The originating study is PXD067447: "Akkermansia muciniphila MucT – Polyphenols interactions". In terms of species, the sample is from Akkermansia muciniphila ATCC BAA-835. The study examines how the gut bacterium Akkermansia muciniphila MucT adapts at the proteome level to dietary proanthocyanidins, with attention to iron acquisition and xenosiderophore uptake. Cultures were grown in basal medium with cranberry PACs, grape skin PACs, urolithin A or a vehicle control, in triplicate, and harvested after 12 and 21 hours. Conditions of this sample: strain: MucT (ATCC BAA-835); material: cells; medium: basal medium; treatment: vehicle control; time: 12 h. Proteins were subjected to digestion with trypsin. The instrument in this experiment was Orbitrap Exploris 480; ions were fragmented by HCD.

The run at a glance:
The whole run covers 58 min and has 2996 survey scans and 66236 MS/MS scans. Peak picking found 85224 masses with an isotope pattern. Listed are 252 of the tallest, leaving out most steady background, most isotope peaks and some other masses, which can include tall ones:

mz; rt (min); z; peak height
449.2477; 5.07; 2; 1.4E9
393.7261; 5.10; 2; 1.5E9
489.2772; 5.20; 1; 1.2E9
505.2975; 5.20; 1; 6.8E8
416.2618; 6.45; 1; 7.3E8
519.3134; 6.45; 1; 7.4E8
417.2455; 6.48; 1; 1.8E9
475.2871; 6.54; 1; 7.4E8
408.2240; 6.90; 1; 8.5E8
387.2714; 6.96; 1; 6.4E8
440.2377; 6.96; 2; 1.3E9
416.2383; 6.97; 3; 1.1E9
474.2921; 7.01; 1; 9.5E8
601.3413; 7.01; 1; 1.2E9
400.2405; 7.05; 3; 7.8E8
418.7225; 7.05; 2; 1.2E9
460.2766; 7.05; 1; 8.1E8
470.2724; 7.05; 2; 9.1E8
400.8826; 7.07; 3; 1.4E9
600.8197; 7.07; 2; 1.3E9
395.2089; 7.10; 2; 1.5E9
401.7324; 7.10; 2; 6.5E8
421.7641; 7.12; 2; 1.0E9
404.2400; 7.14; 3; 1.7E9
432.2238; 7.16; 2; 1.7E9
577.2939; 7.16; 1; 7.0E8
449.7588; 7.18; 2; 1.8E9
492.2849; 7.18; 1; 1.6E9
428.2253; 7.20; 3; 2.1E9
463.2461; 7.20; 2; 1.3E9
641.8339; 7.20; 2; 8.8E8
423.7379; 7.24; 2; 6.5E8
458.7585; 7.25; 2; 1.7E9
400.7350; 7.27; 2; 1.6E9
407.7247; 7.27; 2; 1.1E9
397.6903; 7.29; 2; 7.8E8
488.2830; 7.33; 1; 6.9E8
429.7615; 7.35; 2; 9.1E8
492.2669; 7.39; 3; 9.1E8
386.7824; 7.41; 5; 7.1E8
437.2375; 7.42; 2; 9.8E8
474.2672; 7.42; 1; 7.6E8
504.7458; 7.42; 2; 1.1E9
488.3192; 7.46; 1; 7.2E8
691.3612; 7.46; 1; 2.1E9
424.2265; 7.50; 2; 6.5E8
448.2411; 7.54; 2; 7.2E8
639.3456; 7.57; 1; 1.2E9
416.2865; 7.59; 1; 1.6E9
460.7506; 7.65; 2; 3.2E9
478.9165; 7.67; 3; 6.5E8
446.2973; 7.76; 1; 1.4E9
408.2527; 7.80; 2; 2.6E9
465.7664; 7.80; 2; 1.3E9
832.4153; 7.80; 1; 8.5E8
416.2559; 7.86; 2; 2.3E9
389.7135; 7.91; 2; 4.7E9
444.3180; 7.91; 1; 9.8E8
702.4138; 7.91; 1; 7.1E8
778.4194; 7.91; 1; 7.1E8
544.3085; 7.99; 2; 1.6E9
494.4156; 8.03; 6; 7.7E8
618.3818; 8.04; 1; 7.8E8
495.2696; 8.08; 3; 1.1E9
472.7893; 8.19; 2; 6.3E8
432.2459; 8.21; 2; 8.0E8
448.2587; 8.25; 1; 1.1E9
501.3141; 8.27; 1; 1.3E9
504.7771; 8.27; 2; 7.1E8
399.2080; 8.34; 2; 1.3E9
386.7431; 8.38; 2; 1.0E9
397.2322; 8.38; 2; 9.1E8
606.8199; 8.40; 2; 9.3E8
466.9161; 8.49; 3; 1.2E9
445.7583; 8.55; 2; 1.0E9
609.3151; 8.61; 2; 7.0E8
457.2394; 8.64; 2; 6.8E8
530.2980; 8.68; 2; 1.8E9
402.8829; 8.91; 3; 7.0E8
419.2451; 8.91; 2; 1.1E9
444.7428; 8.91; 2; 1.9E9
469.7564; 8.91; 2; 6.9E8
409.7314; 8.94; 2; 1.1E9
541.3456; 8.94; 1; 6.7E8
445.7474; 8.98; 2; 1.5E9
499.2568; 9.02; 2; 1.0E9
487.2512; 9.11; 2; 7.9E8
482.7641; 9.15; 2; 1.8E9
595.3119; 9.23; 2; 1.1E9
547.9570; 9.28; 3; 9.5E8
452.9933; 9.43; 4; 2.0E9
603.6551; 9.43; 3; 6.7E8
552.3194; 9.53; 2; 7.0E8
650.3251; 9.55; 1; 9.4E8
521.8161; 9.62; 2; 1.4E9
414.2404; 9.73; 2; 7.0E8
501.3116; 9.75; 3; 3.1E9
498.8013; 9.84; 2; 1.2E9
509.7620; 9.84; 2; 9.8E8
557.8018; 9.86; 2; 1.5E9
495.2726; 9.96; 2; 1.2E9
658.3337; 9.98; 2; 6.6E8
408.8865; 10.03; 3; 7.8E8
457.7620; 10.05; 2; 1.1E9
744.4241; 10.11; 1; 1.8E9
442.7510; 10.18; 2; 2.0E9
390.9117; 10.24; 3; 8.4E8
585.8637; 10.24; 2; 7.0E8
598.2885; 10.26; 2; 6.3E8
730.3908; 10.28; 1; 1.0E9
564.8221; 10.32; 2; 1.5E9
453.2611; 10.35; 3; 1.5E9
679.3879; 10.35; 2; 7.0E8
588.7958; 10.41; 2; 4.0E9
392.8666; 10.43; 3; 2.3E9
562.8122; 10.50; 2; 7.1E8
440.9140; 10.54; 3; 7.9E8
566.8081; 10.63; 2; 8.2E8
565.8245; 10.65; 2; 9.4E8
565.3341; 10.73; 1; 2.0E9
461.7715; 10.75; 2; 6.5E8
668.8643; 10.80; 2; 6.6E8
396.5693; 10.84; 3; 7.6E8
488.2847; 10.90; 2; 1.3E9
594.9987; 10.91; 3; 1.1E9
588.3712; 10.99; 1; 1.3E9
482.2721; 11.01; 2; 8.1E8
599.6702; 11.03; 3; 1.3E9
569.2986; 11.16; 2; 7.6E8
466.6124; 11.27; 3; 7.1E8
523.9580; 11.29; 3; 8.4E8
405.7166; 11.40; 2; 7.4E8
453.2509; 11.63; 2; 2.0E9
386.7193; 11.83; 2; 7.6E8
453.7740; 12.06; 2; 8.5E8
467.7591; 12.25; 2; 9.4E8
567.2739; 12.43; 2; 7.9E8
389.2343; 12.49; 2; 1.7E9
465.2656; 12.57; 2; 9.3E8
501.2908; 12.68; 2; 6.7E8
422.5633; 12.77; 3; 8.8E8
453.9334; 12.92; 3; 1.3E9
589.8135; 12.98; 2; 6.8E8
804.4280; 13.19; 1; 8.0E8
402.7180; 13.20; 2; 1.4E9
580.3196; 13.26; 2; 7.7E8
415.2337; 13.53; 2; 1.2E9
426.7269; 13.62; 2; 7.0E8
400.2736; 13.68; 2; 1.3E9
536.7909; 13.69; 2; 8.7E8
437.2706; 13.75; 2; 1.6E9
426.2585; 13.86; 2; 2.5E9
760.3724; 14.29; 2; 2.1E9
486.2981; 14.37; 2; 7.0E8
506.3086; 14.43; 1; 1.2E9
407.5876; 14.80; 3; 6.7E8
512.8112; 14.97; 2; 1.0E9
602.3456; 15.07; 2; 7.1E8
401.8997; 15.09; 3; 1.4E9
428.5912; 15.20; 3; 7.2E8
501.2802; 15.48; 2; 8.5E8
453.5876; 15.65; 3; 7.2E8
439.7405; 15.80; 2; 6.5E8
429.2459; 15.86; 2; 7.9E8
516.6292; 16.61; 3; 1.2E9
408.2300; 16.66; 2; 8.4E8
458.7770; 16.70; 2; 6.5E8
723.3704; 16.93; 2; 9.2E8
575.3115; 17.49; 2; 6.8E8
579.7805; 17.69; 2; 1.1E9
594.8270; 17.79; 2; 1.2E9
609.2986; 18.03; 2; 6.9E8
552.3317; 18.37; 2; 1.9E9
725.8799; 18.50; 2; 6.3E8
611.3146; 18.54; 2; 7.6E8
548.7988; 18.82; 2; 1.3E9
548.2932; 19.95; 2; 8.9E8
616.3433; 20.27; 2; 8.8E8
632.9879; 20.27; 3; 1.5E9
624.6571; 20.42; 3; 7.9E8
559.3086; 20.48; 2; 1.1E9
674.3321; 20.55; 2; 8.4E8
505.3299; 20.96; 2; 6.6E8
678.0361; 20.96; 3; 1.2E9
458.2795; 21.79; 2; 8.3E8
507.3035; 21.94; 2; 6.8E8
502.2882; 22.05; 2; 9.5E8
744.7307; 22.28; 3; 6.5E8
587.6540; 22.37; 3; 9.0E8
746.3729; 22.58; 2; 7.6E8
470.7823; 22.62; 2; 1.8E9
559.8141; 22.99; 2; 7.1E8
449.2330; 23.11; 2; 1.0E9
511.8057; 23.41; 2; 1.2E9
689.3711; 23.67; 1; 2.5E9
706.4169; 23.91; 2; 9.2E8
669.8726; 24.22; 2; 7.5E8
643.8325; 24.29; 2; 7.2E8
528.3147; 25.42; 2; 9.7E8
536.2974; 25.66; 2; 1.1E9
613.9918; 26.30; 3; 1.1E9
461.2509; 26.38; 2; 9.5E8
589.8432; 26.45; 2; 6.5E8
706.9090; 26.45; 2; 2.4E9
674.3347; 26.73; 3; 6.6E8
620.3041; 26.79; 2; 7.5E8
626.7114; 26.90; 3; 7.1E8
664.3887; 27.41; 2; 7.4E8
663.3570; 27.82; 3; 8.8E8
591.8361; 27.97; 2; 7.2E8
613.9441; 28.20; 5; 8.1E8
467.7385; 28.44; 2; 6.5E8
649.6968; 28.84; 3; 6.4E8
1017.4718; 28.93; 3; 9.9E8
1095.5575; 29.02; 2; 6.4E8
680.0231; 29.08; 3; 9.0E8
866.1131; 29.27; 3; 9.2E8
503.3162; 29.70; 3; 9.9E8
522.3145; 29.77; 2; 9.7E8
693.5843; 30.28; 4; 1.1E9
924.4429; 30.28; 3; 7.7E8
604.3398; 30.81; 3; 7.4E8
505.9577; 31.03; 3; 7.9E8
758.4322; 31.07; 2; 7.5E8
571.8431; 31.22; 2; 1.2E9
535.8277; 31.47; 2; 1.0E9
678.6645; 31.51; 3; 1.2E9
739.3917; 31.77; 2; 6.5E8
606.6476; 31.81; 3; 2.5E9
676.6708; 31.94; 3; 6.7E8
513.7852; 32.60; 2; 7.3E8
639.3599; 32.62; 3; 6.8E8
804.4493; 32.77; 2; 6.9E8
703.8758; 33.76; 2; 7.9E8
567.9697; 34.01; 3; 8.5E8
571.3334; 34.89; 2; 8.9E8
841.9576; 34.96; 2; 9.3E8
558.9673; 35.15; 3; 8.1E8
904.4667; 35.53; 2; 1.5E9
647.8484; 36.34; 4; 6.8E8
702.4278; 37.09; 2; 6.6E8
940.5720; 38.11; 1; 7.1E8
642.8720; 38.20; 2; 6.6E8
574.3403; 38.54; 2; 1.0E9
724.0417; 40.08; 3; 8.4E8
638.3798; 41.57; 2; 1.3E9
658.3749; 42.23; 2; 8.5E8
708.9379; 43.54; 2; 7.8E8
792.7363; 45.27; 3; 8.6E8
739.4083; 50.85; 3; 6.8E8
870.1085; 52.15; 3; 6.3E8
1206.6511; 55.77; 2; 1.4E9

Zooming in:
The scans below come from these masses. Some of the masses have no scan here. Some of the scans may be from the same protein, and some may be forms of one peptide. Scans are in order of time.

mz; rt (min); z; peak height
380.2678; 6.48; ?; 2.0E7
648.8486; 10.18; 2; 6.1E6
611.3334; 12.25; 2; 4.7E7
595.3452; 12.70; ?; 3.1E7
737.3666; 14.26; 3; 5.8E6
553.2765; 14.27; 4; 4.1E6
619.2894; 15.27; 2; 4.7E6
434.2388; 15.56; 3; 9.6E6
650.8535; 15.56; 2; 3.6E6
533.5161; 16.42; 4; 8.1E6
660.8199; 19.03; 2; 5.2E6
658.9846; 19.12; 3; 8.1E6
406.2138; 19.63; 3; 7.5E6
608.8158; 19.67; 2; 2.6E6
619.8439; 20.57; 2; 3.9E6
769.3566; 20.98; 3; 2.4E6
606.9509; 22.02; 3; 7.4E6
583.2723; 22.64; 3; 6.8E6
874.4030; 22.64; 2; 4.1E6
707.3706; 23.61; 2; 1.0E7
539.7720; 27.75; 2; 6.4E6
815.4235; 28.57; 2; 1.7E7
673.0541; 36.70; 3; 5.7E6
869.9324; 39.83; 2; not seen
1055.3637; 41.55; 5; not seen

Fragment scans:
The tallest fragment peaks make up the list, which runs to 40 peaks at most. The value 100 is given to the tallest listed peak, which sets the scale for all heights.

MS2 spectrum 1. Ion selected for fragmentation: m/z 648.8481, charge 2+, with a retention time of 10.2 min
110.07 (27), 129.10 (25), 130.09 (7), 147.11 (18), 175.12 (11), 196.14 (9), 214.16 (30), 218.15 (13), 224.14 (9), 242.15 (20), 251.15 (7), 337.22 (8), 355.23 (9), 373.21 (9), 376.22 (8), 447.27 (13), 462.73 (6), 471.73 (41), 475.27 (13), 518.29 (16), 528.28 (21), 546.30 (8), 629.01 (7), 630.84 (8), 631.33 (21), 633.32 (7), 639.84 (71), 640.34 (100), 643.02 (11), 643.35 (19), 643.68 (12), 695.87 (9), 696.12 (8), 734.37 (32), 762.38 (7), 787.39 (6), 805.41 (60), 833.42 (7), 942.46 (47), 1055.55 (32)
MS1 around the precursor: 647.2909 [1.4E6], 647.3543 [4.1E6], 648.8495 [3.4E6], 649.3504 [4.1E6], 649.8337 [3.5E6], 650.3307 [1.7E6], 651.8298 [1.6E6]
Assignments:
* 110.07 = imm(H)
* 129.10 = y1-H2O
* 130.09 = y1-NH3
* 147.11 = y1
* 214.16 = a2
* 218.15 = y2
* 224.14 = b2-H2O
* 242.15 = b2
* 251.15 = int LH
* 337.22 = b3-H2O
* 355.23 = b3
* 376.22 = y4
* 462.73 = y10-H2O^2
* 471.73 = y10^2
* 475.27 = b4-NH3
* 518.29 = y6
* 528.28 = y11^2
* 546.30 = b5-NH3
* 633.32 = y7
* 639.84 = p-H2O^2
* 640.34 = p-NH3^2
* 734.37 = y8
* 762.38 = b7-NH3
* 787.39 = y9-H2O
* 805.41 = y9
* 833.42 = b8-NH3
* 942.46 = y10
* 1055.55 = y11
First choice: QILHATDAAGTAK
Assignment confidence: 99%

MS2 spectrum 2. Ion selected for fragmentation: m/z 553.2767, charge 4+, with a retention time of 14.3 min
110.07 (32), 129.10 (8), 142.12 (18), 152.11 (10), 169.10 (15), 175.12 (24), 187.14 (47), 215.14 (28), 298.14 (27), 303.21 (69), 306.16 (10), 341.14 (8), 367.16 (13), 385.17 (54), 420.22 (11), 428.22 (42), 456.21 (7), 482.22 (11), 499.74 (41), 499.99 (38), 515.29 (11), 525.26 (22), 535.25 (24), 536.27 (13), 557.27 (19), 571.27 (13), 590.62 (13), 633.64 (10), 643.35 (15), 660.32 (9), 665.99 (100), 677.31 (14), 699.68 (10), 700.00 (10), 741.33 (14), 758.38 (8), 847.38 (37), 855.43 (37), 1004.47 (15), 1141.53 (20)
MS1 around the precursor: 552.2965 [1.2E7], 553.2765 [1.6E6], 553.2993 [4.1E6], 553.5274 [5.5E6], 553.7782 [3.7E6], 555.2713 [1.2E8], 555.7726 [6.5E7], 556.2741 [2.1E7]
Assignments:
* 110.07 = imm(H)
* 175.12 = y1
* 187.14 = a2
* 215.14 = b2
* 303.21 = y2
* 341.14 = int PDQ
* 428.22 = y7^2
* 499.74 = y16^4
* 499.99 = y16^4 13C
* 515.29 = y4
* 590.62 = y14^3
* 633.64 = y15^3
* 643.35 = y5
* 665.99 = y16^3
* 677.31 = y11-H2O^2
* 699.68 = y17^3
* 758.38 = y6
* 855.43 = y7
First choice: LTPELREEYSHPDQPDKR
Assignment confidence: 99%

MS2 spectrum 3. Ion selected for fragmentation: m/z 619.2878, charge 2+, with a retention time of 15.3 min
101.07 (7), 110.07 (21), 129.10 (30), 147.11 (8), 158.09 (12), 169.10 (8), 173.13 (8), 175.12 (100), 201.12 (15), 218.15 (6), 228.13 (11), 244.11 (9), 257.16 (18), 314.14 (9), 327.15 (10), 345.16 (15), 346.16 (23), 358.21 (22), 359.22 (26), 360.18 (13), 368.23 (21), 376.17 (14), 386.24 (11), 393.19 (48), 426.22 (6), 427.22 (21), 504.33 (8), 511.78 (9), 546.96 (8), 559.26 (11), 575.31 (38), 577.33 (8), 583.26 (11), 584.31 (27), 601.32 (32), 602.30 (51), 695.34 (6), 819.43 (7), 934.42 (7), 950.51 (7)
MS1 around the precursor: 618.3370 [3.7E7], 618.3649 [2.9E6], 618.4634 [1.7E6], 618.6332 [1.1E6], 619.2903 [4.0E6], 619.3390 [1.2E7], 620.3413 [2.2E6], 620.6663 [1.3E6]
Assignments:
* 101.07 = imm(Q)
* 158.09 = y1-NH3
* 175.12 = y1
* 934.42 = b8
First choice: MTLTQEETER
Assignment confidence: 60%

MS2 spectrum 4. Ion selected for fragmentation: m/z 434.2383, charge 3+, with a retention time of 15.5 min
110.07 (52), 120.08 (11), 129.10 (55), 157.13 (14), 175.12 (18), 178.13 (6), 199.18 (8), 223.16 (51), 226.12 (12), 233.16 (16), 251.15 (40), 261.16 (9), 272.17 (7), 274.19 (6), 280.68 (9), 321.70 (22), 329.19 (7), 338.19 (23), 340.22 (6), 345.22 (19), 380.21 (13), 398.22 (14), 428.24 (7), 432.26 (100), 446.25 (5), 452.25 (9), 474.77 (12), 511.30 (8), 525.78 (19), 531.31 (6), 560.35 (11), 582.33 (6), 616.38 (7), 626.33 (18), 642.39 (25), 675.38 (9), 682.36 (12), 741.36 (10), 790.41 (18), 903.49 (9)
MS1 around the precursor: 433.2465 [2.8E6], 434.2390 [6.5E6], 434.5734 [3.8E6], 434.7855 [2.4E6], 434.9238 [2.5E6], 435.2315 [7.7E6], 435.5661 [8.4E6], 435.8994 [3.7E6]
Assignments:
* 110.07 = imm(H)
* 120.08 = imm(F)
* 175.12 = y1
* 223.16 = a2
* 233.16 = int IF-CO
* 251.15 = b2
* 261.16 = int IF
* 272.17 = y5-NH3^2
* 274.19 = y2
* 280.68 = y5^2
* 329.19 = y6-H2O^2
* 338.19 = y6^2
* 345.22 = y3
* 380.21 = b3-H2O
* 398.22 = b3
* 428.24 = p-H2O^3
* 432.26 = y4
* 452.25 = y8^2
* 511.30 = b4
* 525.78 = y9^2
* 560.35 = y5
* 582.33 = y10^2
* 626.33 = b5
* 675.38 = y6
* 741.36 = b6
* 790.41 = y7
* 903.49 = y8
First choice: HIFLDDKSAVR
Assignment confidence: 99%

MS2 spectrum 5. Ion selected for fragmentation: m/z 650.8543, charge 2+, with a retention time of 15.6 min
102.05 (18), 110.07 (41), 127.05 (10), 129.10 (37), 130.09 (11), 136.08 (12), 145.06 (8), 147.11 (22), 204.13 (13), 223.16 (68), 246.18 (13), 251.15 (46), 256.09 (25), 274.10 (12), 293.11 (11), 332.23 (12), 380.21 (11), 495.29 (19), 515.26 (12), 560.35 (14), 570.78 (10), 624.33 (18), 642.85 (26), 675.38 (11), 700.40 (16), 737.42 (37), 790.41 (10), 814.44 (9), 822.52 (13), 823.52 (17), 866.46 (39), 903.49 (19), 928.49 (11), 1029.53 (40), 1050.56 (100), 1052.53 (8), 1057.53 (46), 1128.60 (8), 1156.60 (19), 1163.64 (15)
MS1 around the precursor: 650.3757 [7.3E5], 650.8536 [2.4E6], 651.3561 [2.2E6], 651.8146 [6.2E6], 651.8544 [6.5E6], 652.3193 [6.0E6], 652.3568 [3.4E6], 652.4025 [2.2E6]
The same neutral mass as scan 4, at another charge and at about the same time. Recurring here: scan 4's b2, y5, y6, y7 and y8.
Assignments:
* 110.07 = imm(H)
* 223.16 = a2
* 251.15 = b2
* 380.21 = b3-H2O
* 560.35 = y5
* 675.38 = y6
* 790.41 = y7
* 903.49 = y8
* 1050.56 = y9
* 1163.64 = y10
First choice: HIFLDDKSAVR
Assignment confidence: 99%
Probably co-isolated: GSEYELEYKGK/2 at m/z 651.81, with b2 145.06, y1 147.11, y2 204.13, b3 274.10, y3 332.23, y4 495.29, y5 624.33, y6 737.42, y7 866.46, y8 1029.53

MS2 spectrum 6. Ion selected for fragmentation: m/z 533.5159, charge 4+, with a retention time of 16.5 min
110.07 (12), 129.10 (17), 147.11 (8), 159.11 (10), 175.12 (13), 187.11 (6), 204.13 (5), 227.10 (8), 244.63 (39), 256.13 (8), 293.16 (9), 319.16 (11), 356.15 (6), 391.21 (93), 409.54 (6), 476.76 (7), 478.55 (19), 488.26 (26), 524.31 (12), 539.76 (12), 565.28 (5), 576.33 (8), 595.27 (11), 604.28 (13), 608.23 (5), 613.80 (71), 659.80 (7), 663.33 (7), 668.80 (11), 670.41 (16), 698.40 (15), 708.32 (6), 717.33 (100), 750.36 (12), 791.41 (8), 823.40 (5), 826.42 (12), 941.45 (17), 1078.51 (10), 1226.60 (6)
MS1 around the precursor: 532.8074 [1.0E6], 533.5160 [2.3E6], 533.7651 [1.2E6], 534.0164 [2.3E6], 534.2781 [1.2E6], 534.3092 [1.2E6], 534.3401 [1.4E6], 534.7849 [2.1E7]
Assignments:
* 110.07 = imm(H)
* 175.12 = y1
* 227.10 = int PE
* 244.63 = b4^2
* 293.16 = b5^2
* 356.15 = int PEE
* 391.21 = b3
* 478.55 = y11^3
* 488.26 = b4
* 539.76 = y8^2
* 565.28 = int YC[Propionamide]VK
* 576.33 = y4
* 595.27 = y9-H2O^2
* 604.28 = y9^2
* 608.23 = int PEEHD
* 659.80 = y10-H2O^2
* 663.33 = int PPIPEE
* 668.80 = y10^2
* 670.41 = a6
* 698.40 = b6
* 708.32 = y11-H2O^2
* 717.33 = y11^2
* 826.42 = y6
* 941.45 = y7
* 1078.51 = y8
First choice: RYAPPIPEEHDSYC[Propionamide]VKR
Assignment confidence: 70%

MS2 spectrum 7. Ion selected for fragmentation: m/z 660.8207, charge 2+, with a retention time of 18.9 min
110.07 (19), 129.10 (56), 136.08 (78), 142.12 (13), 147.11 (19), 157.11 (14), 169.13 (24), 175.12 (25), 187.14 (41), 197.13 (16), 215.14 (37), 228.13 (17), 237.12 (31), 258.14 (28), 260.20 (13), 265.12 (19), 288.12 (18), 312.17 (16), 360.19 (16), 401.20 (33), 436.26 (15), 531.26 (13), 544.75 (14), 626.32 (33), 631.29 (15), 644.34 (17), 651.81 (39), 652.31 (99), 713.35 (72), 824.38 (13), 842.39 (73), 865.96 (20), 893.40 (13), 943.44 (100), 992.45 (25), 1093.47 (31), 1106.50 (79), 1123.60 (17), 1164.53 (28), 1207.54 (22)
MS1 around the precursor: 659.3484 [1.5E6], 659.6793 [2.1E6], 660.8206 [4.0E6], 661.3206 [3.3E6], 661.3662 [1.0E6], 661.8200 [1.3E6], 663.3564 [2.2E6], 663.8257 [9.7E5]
Assignments:
* 129.10 = y1-H2O
* 136.08 = imm(Y)
* 147.11 = y1
* 187.14 = a2
* 197.13 = b2-H2O
* 215.14 = b2
* 237.12 = int TY-CO
* 265.12 = int TY
* 360.19 = b3-H2O
* 544.75 = y10-H2O^2
* 626.32 = y6
* 651.81 = p-H2O^2
* 652.31 = p-NH3^2
* 713.35 = y7
* 824.38 = y8-H2O
* 842.39 = y8
* 943.44 = y9
* 1106.50 = y10
* 1207.54 = y11
First choice: LTYTESGSSFTK
Assignment confidence: 99%

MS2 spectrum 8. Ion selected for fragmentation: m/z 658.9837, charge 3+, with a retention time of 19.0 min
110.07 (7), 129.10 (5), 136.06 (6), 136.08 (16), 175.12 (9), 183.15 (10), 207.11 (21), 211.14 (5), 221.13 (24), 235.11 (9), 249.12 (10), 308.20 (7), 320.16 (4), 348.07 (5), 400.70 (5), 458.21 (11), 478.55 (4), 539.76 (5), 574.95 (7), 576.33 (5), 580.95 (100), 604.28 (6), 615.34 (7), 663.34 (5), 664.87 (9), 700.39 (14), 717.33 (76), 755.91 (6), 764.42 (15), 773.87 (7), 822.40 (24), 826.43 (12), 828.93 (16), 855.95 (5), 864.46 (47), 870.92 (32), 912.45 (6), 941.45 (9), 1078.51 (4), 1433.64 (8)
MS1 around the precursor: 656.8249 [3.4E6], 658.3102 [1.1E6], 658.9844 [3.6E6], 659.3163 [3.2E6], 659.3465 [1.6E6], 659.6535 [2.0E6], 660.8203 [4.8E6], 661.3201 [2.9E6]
Assignments:
* 110.07 = imm(H)
* 136.08 = imm(Y)
* 175.12 = y1
* 183.15 = int PI-CO
* 207.11 = a2
* 211.14 = int PI
* 235.11 = b2
* 308.20 = int PPI
* 539.76 = y8^2
* 576.33 = y4
* 580.95 = y14^3
* 604.28 = y9^2
* 663.34 = int PPIPEE
* 717.33 = y11^2
* 773.87 = y12^2
* 822.40 = y13^2
* 826.43 = y6
* 870.92 = y14^2
* 941.45 = y7
* 1078.51 = y8
* 1433.64 = y11
First choice: YAPPIPEEHDSYC[Propionamide]VKR
Assignment confidence: 70%

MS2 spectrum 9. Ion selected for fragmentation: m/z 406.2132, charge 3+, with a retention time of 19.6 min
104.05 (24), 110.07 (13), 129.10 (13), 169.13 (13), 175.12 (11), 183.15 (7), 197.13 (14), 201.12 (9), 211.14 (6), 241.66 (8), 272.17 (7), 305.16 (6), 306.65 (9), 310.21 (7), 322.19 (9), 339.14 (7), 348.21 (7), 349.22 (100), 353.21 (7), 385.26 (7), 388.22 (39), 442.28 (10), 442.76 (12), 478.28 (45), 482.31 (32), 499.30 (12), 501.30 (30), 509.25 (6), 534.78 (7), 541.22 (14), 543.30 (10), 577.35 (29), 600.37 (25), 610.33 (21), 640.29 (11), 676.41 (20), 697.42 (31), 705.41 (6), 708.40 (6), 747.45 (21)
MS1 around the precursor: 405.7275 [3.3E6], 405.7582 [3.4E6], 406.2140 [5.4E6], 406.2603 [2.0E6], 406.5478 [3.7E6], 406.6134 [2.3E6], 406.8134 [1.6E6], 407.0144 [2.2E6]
Assignments:
* 104.05 = imm(M)
* 110.07 = imm(H)
* 175.12 = y1
* 305.16 = y2-NH3
* 322.19 = y2
* 339.14 = int SNH
* 442.76 = y8^2
* 478.28 = y4
* 534.78 = y10-NH3^2
* 541.22 = b5
* 543.30 = y10^2
* 577.35 = y5
* 640.29 = b6
* 676.41 = y6
* 747.45 = y7
First choice: MSNHAVVGVFR
Assignment confidence: 99%
Probably co-isolated: IPVLPSGK/2 at m/z 405.76, with b2 211.14, b3 310.21, y4 388.22, y5 501.30, y6 600.37, y7 697.42

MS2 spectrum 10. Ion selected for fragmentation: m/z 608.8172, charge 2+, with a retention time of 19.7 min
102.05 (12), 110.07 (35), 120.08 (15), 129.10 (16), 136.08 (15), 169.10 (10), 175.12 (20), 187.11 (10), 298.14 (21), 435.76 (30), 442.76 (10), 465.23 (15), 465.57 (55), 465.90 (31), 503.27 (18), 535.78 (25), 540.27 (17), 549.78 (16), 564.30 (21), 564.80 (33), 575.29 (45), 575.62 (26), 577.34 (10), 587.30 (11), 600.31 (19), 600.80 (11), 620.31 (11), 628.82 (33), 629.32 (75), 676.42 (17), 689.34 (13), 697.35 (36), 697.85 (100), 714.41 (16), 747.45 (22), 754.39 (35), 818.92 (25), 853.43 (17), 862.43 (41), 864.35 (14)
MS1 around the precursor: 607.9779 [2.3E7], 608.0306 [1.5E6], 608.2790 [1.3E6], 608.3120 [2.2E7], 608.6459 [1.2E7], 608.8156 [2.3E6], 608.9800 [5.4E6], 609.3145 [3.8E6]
The same neutral mass as scan 9, at another charge and at about the same time. Shared peaks include that scan's y1, y5, y6, y7 and y8^2.
Assignments:
* 110.07 = imm(H)
* 120.08 = imm(F)
* 175.12 = y1
* 442.76 = y8^2
* 577.34 = y5
* 676.42 = y6
* 747.45 = y7
First choice: MSNHAVVGVFR
Assignment confidence: 90%

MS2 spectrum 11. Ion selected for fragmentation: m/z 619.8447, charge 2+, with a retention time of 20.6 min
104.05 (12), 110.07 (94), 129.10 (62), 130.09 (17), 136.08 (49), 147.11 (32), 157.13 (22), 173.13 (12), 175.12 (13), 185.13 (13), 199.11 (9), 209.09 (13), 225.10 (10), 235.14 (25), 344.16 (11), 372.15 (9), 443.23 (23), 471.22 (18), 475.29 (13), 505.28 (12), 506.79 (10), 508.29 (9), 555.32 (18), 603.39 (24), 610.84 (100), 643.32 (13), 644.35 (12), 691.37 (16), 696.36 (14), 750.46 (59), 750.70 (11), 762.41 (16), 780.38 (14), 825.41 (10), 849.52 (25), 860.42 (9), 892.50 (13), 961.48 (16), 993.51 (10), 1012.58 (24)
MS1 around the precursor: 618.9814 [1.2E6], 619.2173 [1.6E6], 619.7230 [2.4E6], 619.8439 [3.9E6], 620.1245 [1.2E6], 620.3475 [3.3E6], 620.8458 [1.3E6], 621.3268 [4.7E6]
Assignments:
* 129.10 = y1-H2O
* 130.09 = y1-NH3
* 136.08 = imm(Y)
* 147.11 = y1
* 199.11 = a2
* 209.09 = b2-H2O
* 372.15 = b3-H2O
* 471.22 = b4-H2O
* 475.29 = y4
* 506.79 = y8^2
* 555.32 = y9^2
* 603.39 = y5
* 610.84 = p-H2O^2
* 750.46 = y6
* 849.52 = y7
* 860.42 = b7-H2O
* 961.48 = b8-H2O
* 1012.58 = y8
First choice: EPYVFKNTIK
Assignment confidence: 99%

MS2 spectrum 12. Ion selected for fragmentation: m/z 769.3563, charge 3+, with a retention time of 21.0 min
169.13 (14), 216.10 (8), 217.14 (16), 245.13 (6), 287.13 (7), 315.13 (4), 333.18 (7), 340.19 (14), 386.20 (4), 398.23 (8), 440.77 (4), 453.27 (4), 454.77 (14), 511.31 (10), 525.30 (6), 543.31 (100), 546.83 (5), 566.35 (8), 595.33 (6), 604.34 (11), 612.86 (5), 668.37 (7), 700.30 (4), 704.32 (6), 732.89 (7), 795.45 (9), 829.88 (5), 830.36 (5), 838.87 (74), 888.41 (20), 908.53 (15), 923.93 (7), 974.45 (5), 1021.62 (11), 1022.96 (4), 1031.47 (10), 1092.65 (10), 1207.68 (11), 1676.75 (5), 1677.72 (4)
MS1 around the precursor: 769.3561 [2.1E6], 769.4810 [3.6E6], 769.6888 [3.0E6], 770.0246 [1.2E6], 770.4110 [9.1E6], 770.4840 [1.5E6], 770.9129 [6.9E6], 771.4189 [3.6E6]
Assignments:
* 217.14 = a2
* 245.13 = b2
* 287.13 = int NTA
* 386.20 = int NTAV
* 704.32 = y11^2
* 830.36 = y14-NH3^2
* 838.87 = y14^2
* 888.41 = y15^2
* 923.93 = y16^2
* 974.45 = y17^2
* 1022.96 = y18-NH3^2
* 1031.47 = y18^2
* 1676.75 = y14
First choice: LMNTAVPGDFHEETSRDQMK
Assignment confidence: 90%

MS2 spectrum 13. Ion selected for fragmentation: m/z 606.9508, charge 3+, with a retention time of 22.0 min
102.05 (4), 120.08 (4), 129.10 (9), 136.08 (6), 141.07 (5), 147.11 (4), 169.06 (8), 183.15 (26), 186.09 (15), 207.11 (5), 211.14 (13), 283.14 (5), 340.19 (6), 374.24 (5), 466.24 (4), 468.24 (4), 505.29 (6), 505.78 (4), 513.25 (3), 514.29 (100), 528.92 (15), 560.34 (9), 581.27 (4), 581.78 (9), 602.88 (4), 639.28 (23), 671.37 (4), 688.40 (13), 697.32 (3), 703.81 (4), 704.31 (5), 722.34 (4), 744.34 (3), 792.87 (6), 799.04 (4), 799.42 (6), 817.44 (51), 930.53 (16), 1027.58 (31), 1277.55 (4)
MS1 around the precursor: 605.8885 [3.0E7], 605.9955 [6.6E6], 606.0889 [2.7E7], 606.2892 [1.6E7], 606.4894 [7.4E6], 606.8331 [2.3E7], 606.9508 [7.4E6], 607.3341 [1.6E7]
Assignments:
* 102.05 = imm(E)
* 129.10 = y1-H2O
* 136.08 = imm(Y)
* 147.11 = y1
* 207.11 = a2
* 528.92 = y13^3
* 639.28 = y10^2
* 744.34 = y12^2
* 792.87 = y13^2
* 1277.55 = y10
First choice: YAPPIPEEHDSYC[Propionamide]VK
Assignment confidence: 30%

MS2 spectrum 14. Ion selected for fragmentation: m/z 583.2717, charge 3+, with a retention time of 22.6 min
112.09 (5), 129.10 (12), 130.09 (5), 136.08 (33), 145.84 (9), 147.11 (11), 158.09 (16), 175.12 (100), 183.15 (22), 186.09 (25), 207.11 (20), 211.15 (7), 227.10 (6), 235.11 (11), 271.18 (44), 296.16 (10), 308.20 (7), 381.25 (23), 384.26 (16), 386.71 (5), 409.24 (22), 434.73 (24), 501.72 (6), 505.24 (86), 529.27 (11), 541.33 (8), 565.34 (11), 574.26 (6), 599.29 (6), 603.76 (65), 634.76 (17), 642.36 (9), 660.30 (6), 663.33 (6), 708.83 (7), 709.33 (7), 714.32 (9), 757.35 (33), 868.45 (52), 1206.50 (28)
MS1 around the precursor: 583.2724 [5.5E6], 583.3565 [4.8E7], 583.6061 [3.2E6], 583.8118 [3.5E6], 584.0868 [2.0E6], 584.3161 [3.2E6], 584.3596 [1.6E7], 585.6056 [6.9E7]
Assignments:
* 129.10 = y1-H2O
* 130.09 = y1-NH3
* 136.08 = imm(Y)
* 147.11 = y1
* 207.11 = a2
* 235.11 = b2
* 308.20 = int PPI
* 505.24 = y13^3
* 599.29 = y5
* 603.76 = y10^2
* 660.30 = y11^2
* 708.83 = y12^2
* 709.33 = y12^2 13C
* 714.32 = y6
* 757.35 = y13^2
* 1206.50 = y10
First choice: YAPPIPEEHDSYCVK
Assignment confidence: 99%

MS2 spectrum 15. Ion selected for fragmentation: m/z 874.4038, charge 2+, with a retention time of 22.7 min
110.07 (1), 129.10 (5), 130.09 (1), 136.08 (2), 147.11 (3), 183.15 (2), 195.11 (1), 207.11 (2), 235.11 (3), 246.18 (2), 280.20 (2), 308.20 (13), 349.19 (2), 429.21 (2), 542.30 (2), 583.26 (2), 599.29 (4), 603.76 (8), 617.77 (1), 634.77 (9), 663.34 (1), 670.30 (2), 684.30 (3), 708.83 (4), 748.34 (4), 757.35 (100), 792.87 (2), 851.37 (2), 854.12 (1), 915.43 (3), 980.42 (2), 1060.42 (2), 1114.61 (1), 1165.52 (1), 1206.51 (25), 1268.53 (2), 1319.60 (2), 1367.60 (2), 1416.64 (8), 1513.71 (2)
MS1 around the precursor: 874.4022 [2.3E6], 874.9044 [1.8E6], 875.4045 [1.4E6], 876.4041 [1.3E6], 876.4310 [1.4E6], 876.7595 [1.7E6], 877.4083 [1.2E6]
The same neutral mass as scan 14, at another charge and at about the same time. Recurring here: that scan's b2, y1, y5, y10, y10^2, y12^2 and y13^2.
Assignments:
* 110.07 = imm(H)
* 129.10 = y1-H2O
* 130.09 = y1-NH3
* 136.08 = imm(Y)
* 147.11 = y1
* 195.11 = int PP
* 207.11 = a2
* 235.11 = b2
* 246.18 = y2
* 308.20 = int PPI
* 349.19 = y3
* 429.21 = b4
* 542.30 = b5
* 599.29 = y5
* 603.76 = y10^2
* 708.83 = y12^2
* 748.34 = y13-H2O^2
* 757.35 = y13^2
* 792.87 = y14^2
* 851.37 = y7
* 980.42 = y8
* 1206.51 = y10
* 1319.60 = y11
* 1416.64 = y12
* 1513.71 = y13
First choice: YAPPIPEEHDSYCVK
Assignment confidence: 99%

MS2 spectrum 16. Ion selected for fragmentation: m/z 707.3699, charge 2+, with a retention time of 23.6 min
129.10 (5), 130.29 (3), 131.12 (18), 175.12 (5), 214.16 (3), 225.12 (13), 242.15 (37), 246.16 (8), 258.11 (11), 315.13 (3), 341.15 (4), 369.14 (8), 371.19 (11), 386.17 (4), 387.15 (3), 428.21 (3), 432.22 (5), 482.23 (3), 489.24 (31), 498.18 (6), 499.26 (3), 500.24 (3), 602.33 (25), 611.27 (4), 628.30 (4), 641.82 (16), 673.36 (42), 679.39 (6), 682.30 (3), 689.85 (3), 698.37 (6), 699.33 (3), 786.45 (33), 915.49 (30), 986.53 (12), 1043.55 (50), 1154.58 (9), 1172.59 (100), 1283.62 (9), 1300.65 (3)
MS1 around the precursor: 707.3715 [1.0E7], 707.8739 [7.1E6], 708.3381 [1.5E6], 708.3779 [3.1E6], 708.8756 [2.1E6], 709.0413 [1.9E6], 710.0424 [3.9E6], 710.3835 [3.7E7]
Assignments:
* 175.12 = y1
* 214.16 = a2
* 225.12 = b2-NH3
* 242.15 = b2
* 246.16 = y2
* 258.11 = int QE
* 315.13 = int QEG
* 371.19 = b3
* 386.17 = int QEGA
* 387.15 = int EGAE
* 428.21 = b4
* 432.22 = y4
* 482.23 = b5-NH3
* 489.24 = y5
* 499.26 = b5
* 602.33 = y6
* 611.27 = b6-NH3
* 628.30 = b6
* 641.82 = y13-H2O^2
* 673.36 = y7
* 698.37 = p-H2O^2
* 786.45 = y8
* 915.49 = y9
* 986.53 = y10
* 1043.55 = y11
* 1154.58 = y12-H2O
* 1172.59 = y12
* 1283.62 = y13-NH3
* 1300.65 = y13
First choice: IQEGAELALGGEAR
Assignment confidence: 99%

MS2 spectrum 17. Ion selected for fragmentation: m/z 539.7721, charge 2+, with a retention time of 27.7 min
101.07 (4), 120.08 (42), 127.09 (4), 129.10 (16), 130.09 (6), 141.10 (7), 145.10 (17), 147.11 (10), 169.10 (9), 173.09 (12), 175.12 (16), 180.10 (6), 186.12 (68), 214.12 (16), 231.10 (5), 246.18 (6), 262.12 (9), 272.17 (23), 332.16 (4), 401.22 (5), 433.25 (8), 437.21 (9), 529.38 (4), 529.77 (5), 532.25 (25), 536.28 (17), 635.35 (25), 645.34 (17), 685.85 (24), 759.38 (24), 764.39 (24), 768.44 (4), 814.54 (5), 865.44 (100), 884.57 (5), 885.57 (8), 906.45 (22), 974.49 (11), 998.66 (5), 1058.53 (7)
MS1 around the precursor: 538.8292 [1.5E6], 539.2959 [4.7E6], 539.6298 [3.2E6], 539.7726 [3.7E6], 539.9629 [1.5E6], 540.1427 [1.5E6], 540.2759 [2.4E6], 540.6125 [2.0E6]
Assignments:
* 120.08 = imm(F)
* 145.10 = a2
* 173.09 = b2
* 175.12 = y1
* 272.17 = y2
* 401.22 = y3
* 532.25 = y4
* 645.34 = y5
* 759.38 = y6
* 906.45 = y7
First choice: TAFNIMEPR
Assignment confidence: 99%

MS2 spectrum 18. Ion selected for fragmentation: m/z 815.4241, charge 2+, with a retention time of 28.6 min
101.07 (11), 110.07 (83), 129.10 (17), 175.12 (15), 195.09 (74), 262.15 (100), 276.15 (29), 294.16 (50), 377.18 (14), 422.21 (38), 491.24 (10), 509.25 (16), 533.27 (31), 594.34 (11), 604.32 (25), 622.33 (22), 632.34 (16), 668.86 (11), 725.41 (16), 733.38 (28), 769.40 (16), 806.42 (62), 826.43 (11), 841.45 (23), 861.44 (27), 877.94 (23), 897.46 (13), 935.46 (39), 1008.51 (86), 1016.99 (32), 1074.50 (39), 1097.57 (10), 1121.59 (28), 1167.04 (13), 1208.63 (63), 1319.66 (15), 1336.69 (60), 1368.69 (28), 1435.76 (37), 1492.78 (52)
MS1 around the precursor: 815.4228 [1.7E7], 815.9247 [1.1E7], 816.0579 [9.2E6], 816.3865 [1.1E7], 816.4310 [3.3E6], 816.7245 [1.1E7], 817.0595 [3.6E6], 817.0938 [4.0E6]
Assignments:
* 101.07 = imm(Q)
* 110.07 = imm(H)
* 175.12 = y1
* 195.09 = b2
* 262.15 = y2
* 276.15 = b3-H2O
* 294.16 = b3
* 377.18 = y3
* 422.21 = b4
* 491.24 = b5-H2O
* 509.25 = b5
* 533.27 = y5
* 594.34 = a6
* 604.32 = b6-H2O
* 622.33 = b6
* 632.34 = y6
* 733.38 = y7
* 769.40 = b7
* 806.42 = p-H2O^2
* 861.44 = y8
* 897.46 = b8
* 1008.51 = y9
* 1097.57 = b10
* 1121.59 = y10
* 1208.63 = y11
* 1319.66 = y12-NH3
* 1336.69 = y12
* 1368.69 = b13
* 1435.76 = y13
* 1492.78 = y14
First choice: HGVQSIFQTVGVDSR
Assignment confidence: 99%

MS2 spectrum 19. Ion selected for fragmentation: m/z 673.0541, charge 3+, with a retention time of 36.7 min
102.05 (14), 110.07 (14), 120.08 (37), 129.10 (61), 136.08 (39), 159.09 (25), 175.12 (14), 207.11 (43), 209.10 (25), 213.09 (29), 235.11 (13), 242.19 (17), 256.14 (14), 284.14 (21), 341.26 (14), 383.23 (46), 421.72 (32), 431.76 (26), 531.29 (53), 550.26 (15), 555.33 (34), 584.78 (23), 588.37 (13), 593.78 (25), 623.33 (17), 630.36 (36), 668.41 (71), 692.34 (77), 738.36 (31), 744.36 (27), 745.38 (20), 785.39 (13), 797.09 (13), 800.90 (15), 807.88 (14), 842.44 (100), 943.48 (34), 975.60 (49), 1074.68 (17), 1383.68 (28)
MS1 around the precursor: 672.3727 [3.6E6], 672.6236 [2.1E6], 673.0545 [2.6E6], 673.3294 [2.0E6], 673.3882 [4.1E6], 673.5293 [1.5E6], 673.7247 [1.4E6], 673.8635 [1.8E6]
Assignments:
* 175.12 = y1
* 213.09 = int PD
* 383.23 = b7^2
* 421.72 = y8^2
* 431.76 = b8^2
* 531.29 = y5
* 555.33 = b5
* 630.36 = y6
* 668.41 = b6
* 745.38 = y7
* 842.44 = y8
* 943.48 = y9
* 975.60 = b9
First choice: RLGIDLPPLVTPDVPGTTR
Assignment confidence: 99%

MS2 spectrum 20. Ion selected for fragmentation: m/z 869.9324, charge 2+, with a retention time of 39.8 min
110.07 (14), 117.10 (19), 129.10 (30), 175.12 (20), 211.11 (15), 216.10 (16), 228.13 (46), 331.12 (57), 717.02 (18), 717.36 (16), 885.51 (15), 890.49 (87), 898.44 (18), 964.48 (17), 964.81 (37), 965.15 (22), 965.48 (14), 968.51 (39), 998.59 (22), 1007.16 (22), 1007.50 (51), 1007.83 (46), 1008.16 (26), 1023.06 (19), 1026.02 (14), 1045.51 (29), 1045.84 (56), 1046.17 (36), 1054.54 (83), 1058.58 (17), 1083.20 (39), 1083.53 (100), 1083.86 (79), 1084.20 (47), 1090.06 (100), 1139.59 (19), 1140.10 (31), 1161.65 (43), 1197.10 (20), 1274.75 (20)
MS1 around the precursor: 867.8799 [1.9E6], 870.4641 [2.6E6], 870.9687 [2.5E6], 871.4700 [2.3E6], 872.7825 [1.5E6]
Assignments:
* 175.12 = y1
* 1007.50 = b10
* 1045.51 = y10-H2O
First choice: MAGAVFVTETGGICNLR
Assignment confidence: 35%

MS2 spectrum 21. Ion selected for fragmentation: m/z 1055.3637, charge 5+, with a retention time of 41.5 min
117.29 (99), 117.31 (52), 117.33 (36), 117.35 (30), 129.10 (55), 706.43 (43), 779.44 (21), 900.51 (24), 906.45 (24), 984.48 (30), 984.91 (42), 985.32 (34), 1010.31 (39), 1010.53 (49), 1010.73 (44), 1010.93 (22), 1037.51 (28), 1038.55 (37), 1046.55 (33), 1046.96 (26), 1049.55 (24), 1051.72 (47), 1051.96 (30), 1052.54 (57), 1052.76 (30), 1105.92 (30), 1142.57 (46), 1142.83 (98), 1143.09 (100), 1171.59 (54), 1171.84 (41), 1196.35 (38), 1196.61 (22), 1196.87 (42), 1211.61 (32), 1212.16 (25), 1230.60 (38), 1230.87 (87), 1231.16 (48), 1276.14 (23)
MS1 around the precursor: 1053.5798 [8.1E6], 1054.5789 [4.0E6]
Assignments: no assignments
First choice: unidentified

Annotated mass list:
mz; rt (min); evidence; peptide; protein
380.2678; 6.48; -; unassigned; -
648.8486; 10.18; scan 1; QILHATDAAGTAK; UBA/THIF-type NAD/FAD binding protein (B2UNZ0)
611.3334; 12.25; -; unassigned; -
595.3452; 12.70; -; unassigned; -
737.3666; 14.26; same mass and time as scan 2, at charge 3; LTPELREEYSHPDQPDKR; Sulfatase-modifying factor enzyme-like domain-containing protein (B2UMQ0)
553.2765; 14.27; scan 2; LTPELREEYSHPDQPDKR; Sulfatase-modifying factor enzyme-like domain-containing protein (B2UMQ0)
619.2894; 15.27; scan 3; MTLTQEETER (uncertain); UBA/THIF-type NAD/FAD binding protein (B2UNZ0), if the peptide is right
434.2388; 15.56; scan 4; HIFLDDKSAVR; Sulfatase-modifying factor enzyme-like domain-containing protein (B2UMQ0)
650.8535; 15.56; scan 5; HIFLDDKSAVR; Sulfatase-modifying factor enzyme-like domain-containing protein (B2UMQ0)
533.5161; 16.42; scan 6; RYAPPIPEEHDSYC[Propionamide]VKR (uncertain); Uncharacterized protein (B2UMR9), if the peptide is right
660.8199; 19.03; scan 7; LTYTESGSSFTK; Outer membrane autotransporter barrel domain protein (B2UQY0)
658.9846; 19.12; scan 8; YAPPIPEEHDSYC[Propionamide]VKR (uncertain); Uncharacterized protein (B2UMR9), if the peptide is right
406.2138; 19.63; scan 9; MSNHAVVGVFR; Uncharacterized protein (B2UMR9)
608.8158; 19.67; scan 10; MSNHAVVGVFR; Uncharacterized protein (B2UMR9)
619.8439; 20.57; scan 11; EPYVFKNTIK; Succinate dehydrogenase (Or fumarate reductase) cytochrome b subunit, b558 family (B2UQT0)
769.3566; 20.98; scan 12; LMNTAVPGDFHEETSRDQMK; Sulfatase-modifying factor enzyme-like domain-containing protein (B2UMQ0)
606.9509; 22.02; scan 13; YAPPIPEEHDSYC[Propionamide]VK (only a guess); Uncharacterized protein (B2UMR9), if the peptide is right
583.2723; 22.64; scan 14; YAPPIPEEHDSYCVK; Uncharacterized protein (B2UMR9)
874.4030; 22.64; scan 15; YAPPIPEEHDSYCVK; Uncharacterized protein (B2UMR9)
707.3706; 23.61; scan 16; IQEGAELALGGEAR; Outer membrane autotransporter barrel domain protein (B2UQY0)
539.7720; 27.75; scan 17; TAFNIMEPR; Sulfatase-modifying factor enzyme-like domain-containing protein (B2UMQ0)
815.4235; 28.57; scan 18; HGVQSIFQTVGVDSR; Succinate dehydrogenase (Or fumarate reductase) cytochrome b subunit, b558 family (B2UQT0)
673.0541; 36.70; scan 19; RLGIDLPPLVTPDVPGTTR; Sulfatase-modifying factor enzyme-like domain-containing protein (B2UMQ0)
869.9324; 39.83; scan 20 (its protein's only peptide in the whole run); MAGAVFVTETGGICNLR (only a guess); ATPase AAA-type core domain-containing protein (A0A2N8HFY8), if the peptide is right (rests on one peptide)
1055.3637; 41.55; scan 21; unassigned; -

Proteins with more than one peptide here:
- Scans 2, 4, 5, 12, 17 and 19: 5 peptides of Sulfatase-modifying factor enzyme-like domain-containing protein (Amuc_1788, B2UMQ0). These scans cover residues 129-187 and 327-344 of its 507 residues.
- Scans 7 and 16: 2 peptides of Outer membrane autotransporter barrel domain protein (Amuc_1039, B2UQY0). These scans cover residues 318-329 and 1229-1242 of its 1865 residues.
- Scans 9, 10, 14 and 15: 2 peptides of Uncharacterized protein (Amuc_0283, B2UMR9). These scans cover residues 23-33 and 45-59 of its 87 residues. Scans 6, 8 and 13 may belong here too.
- Scans 11 and 18: 2 peptides of Succinate dehydrogenase (Or fumarate reductase) cytochrome b subunit, b558 family (Amuc_0986, B2UQT0). These scans cover residues 95-104 and 185-199 of its 233 residues.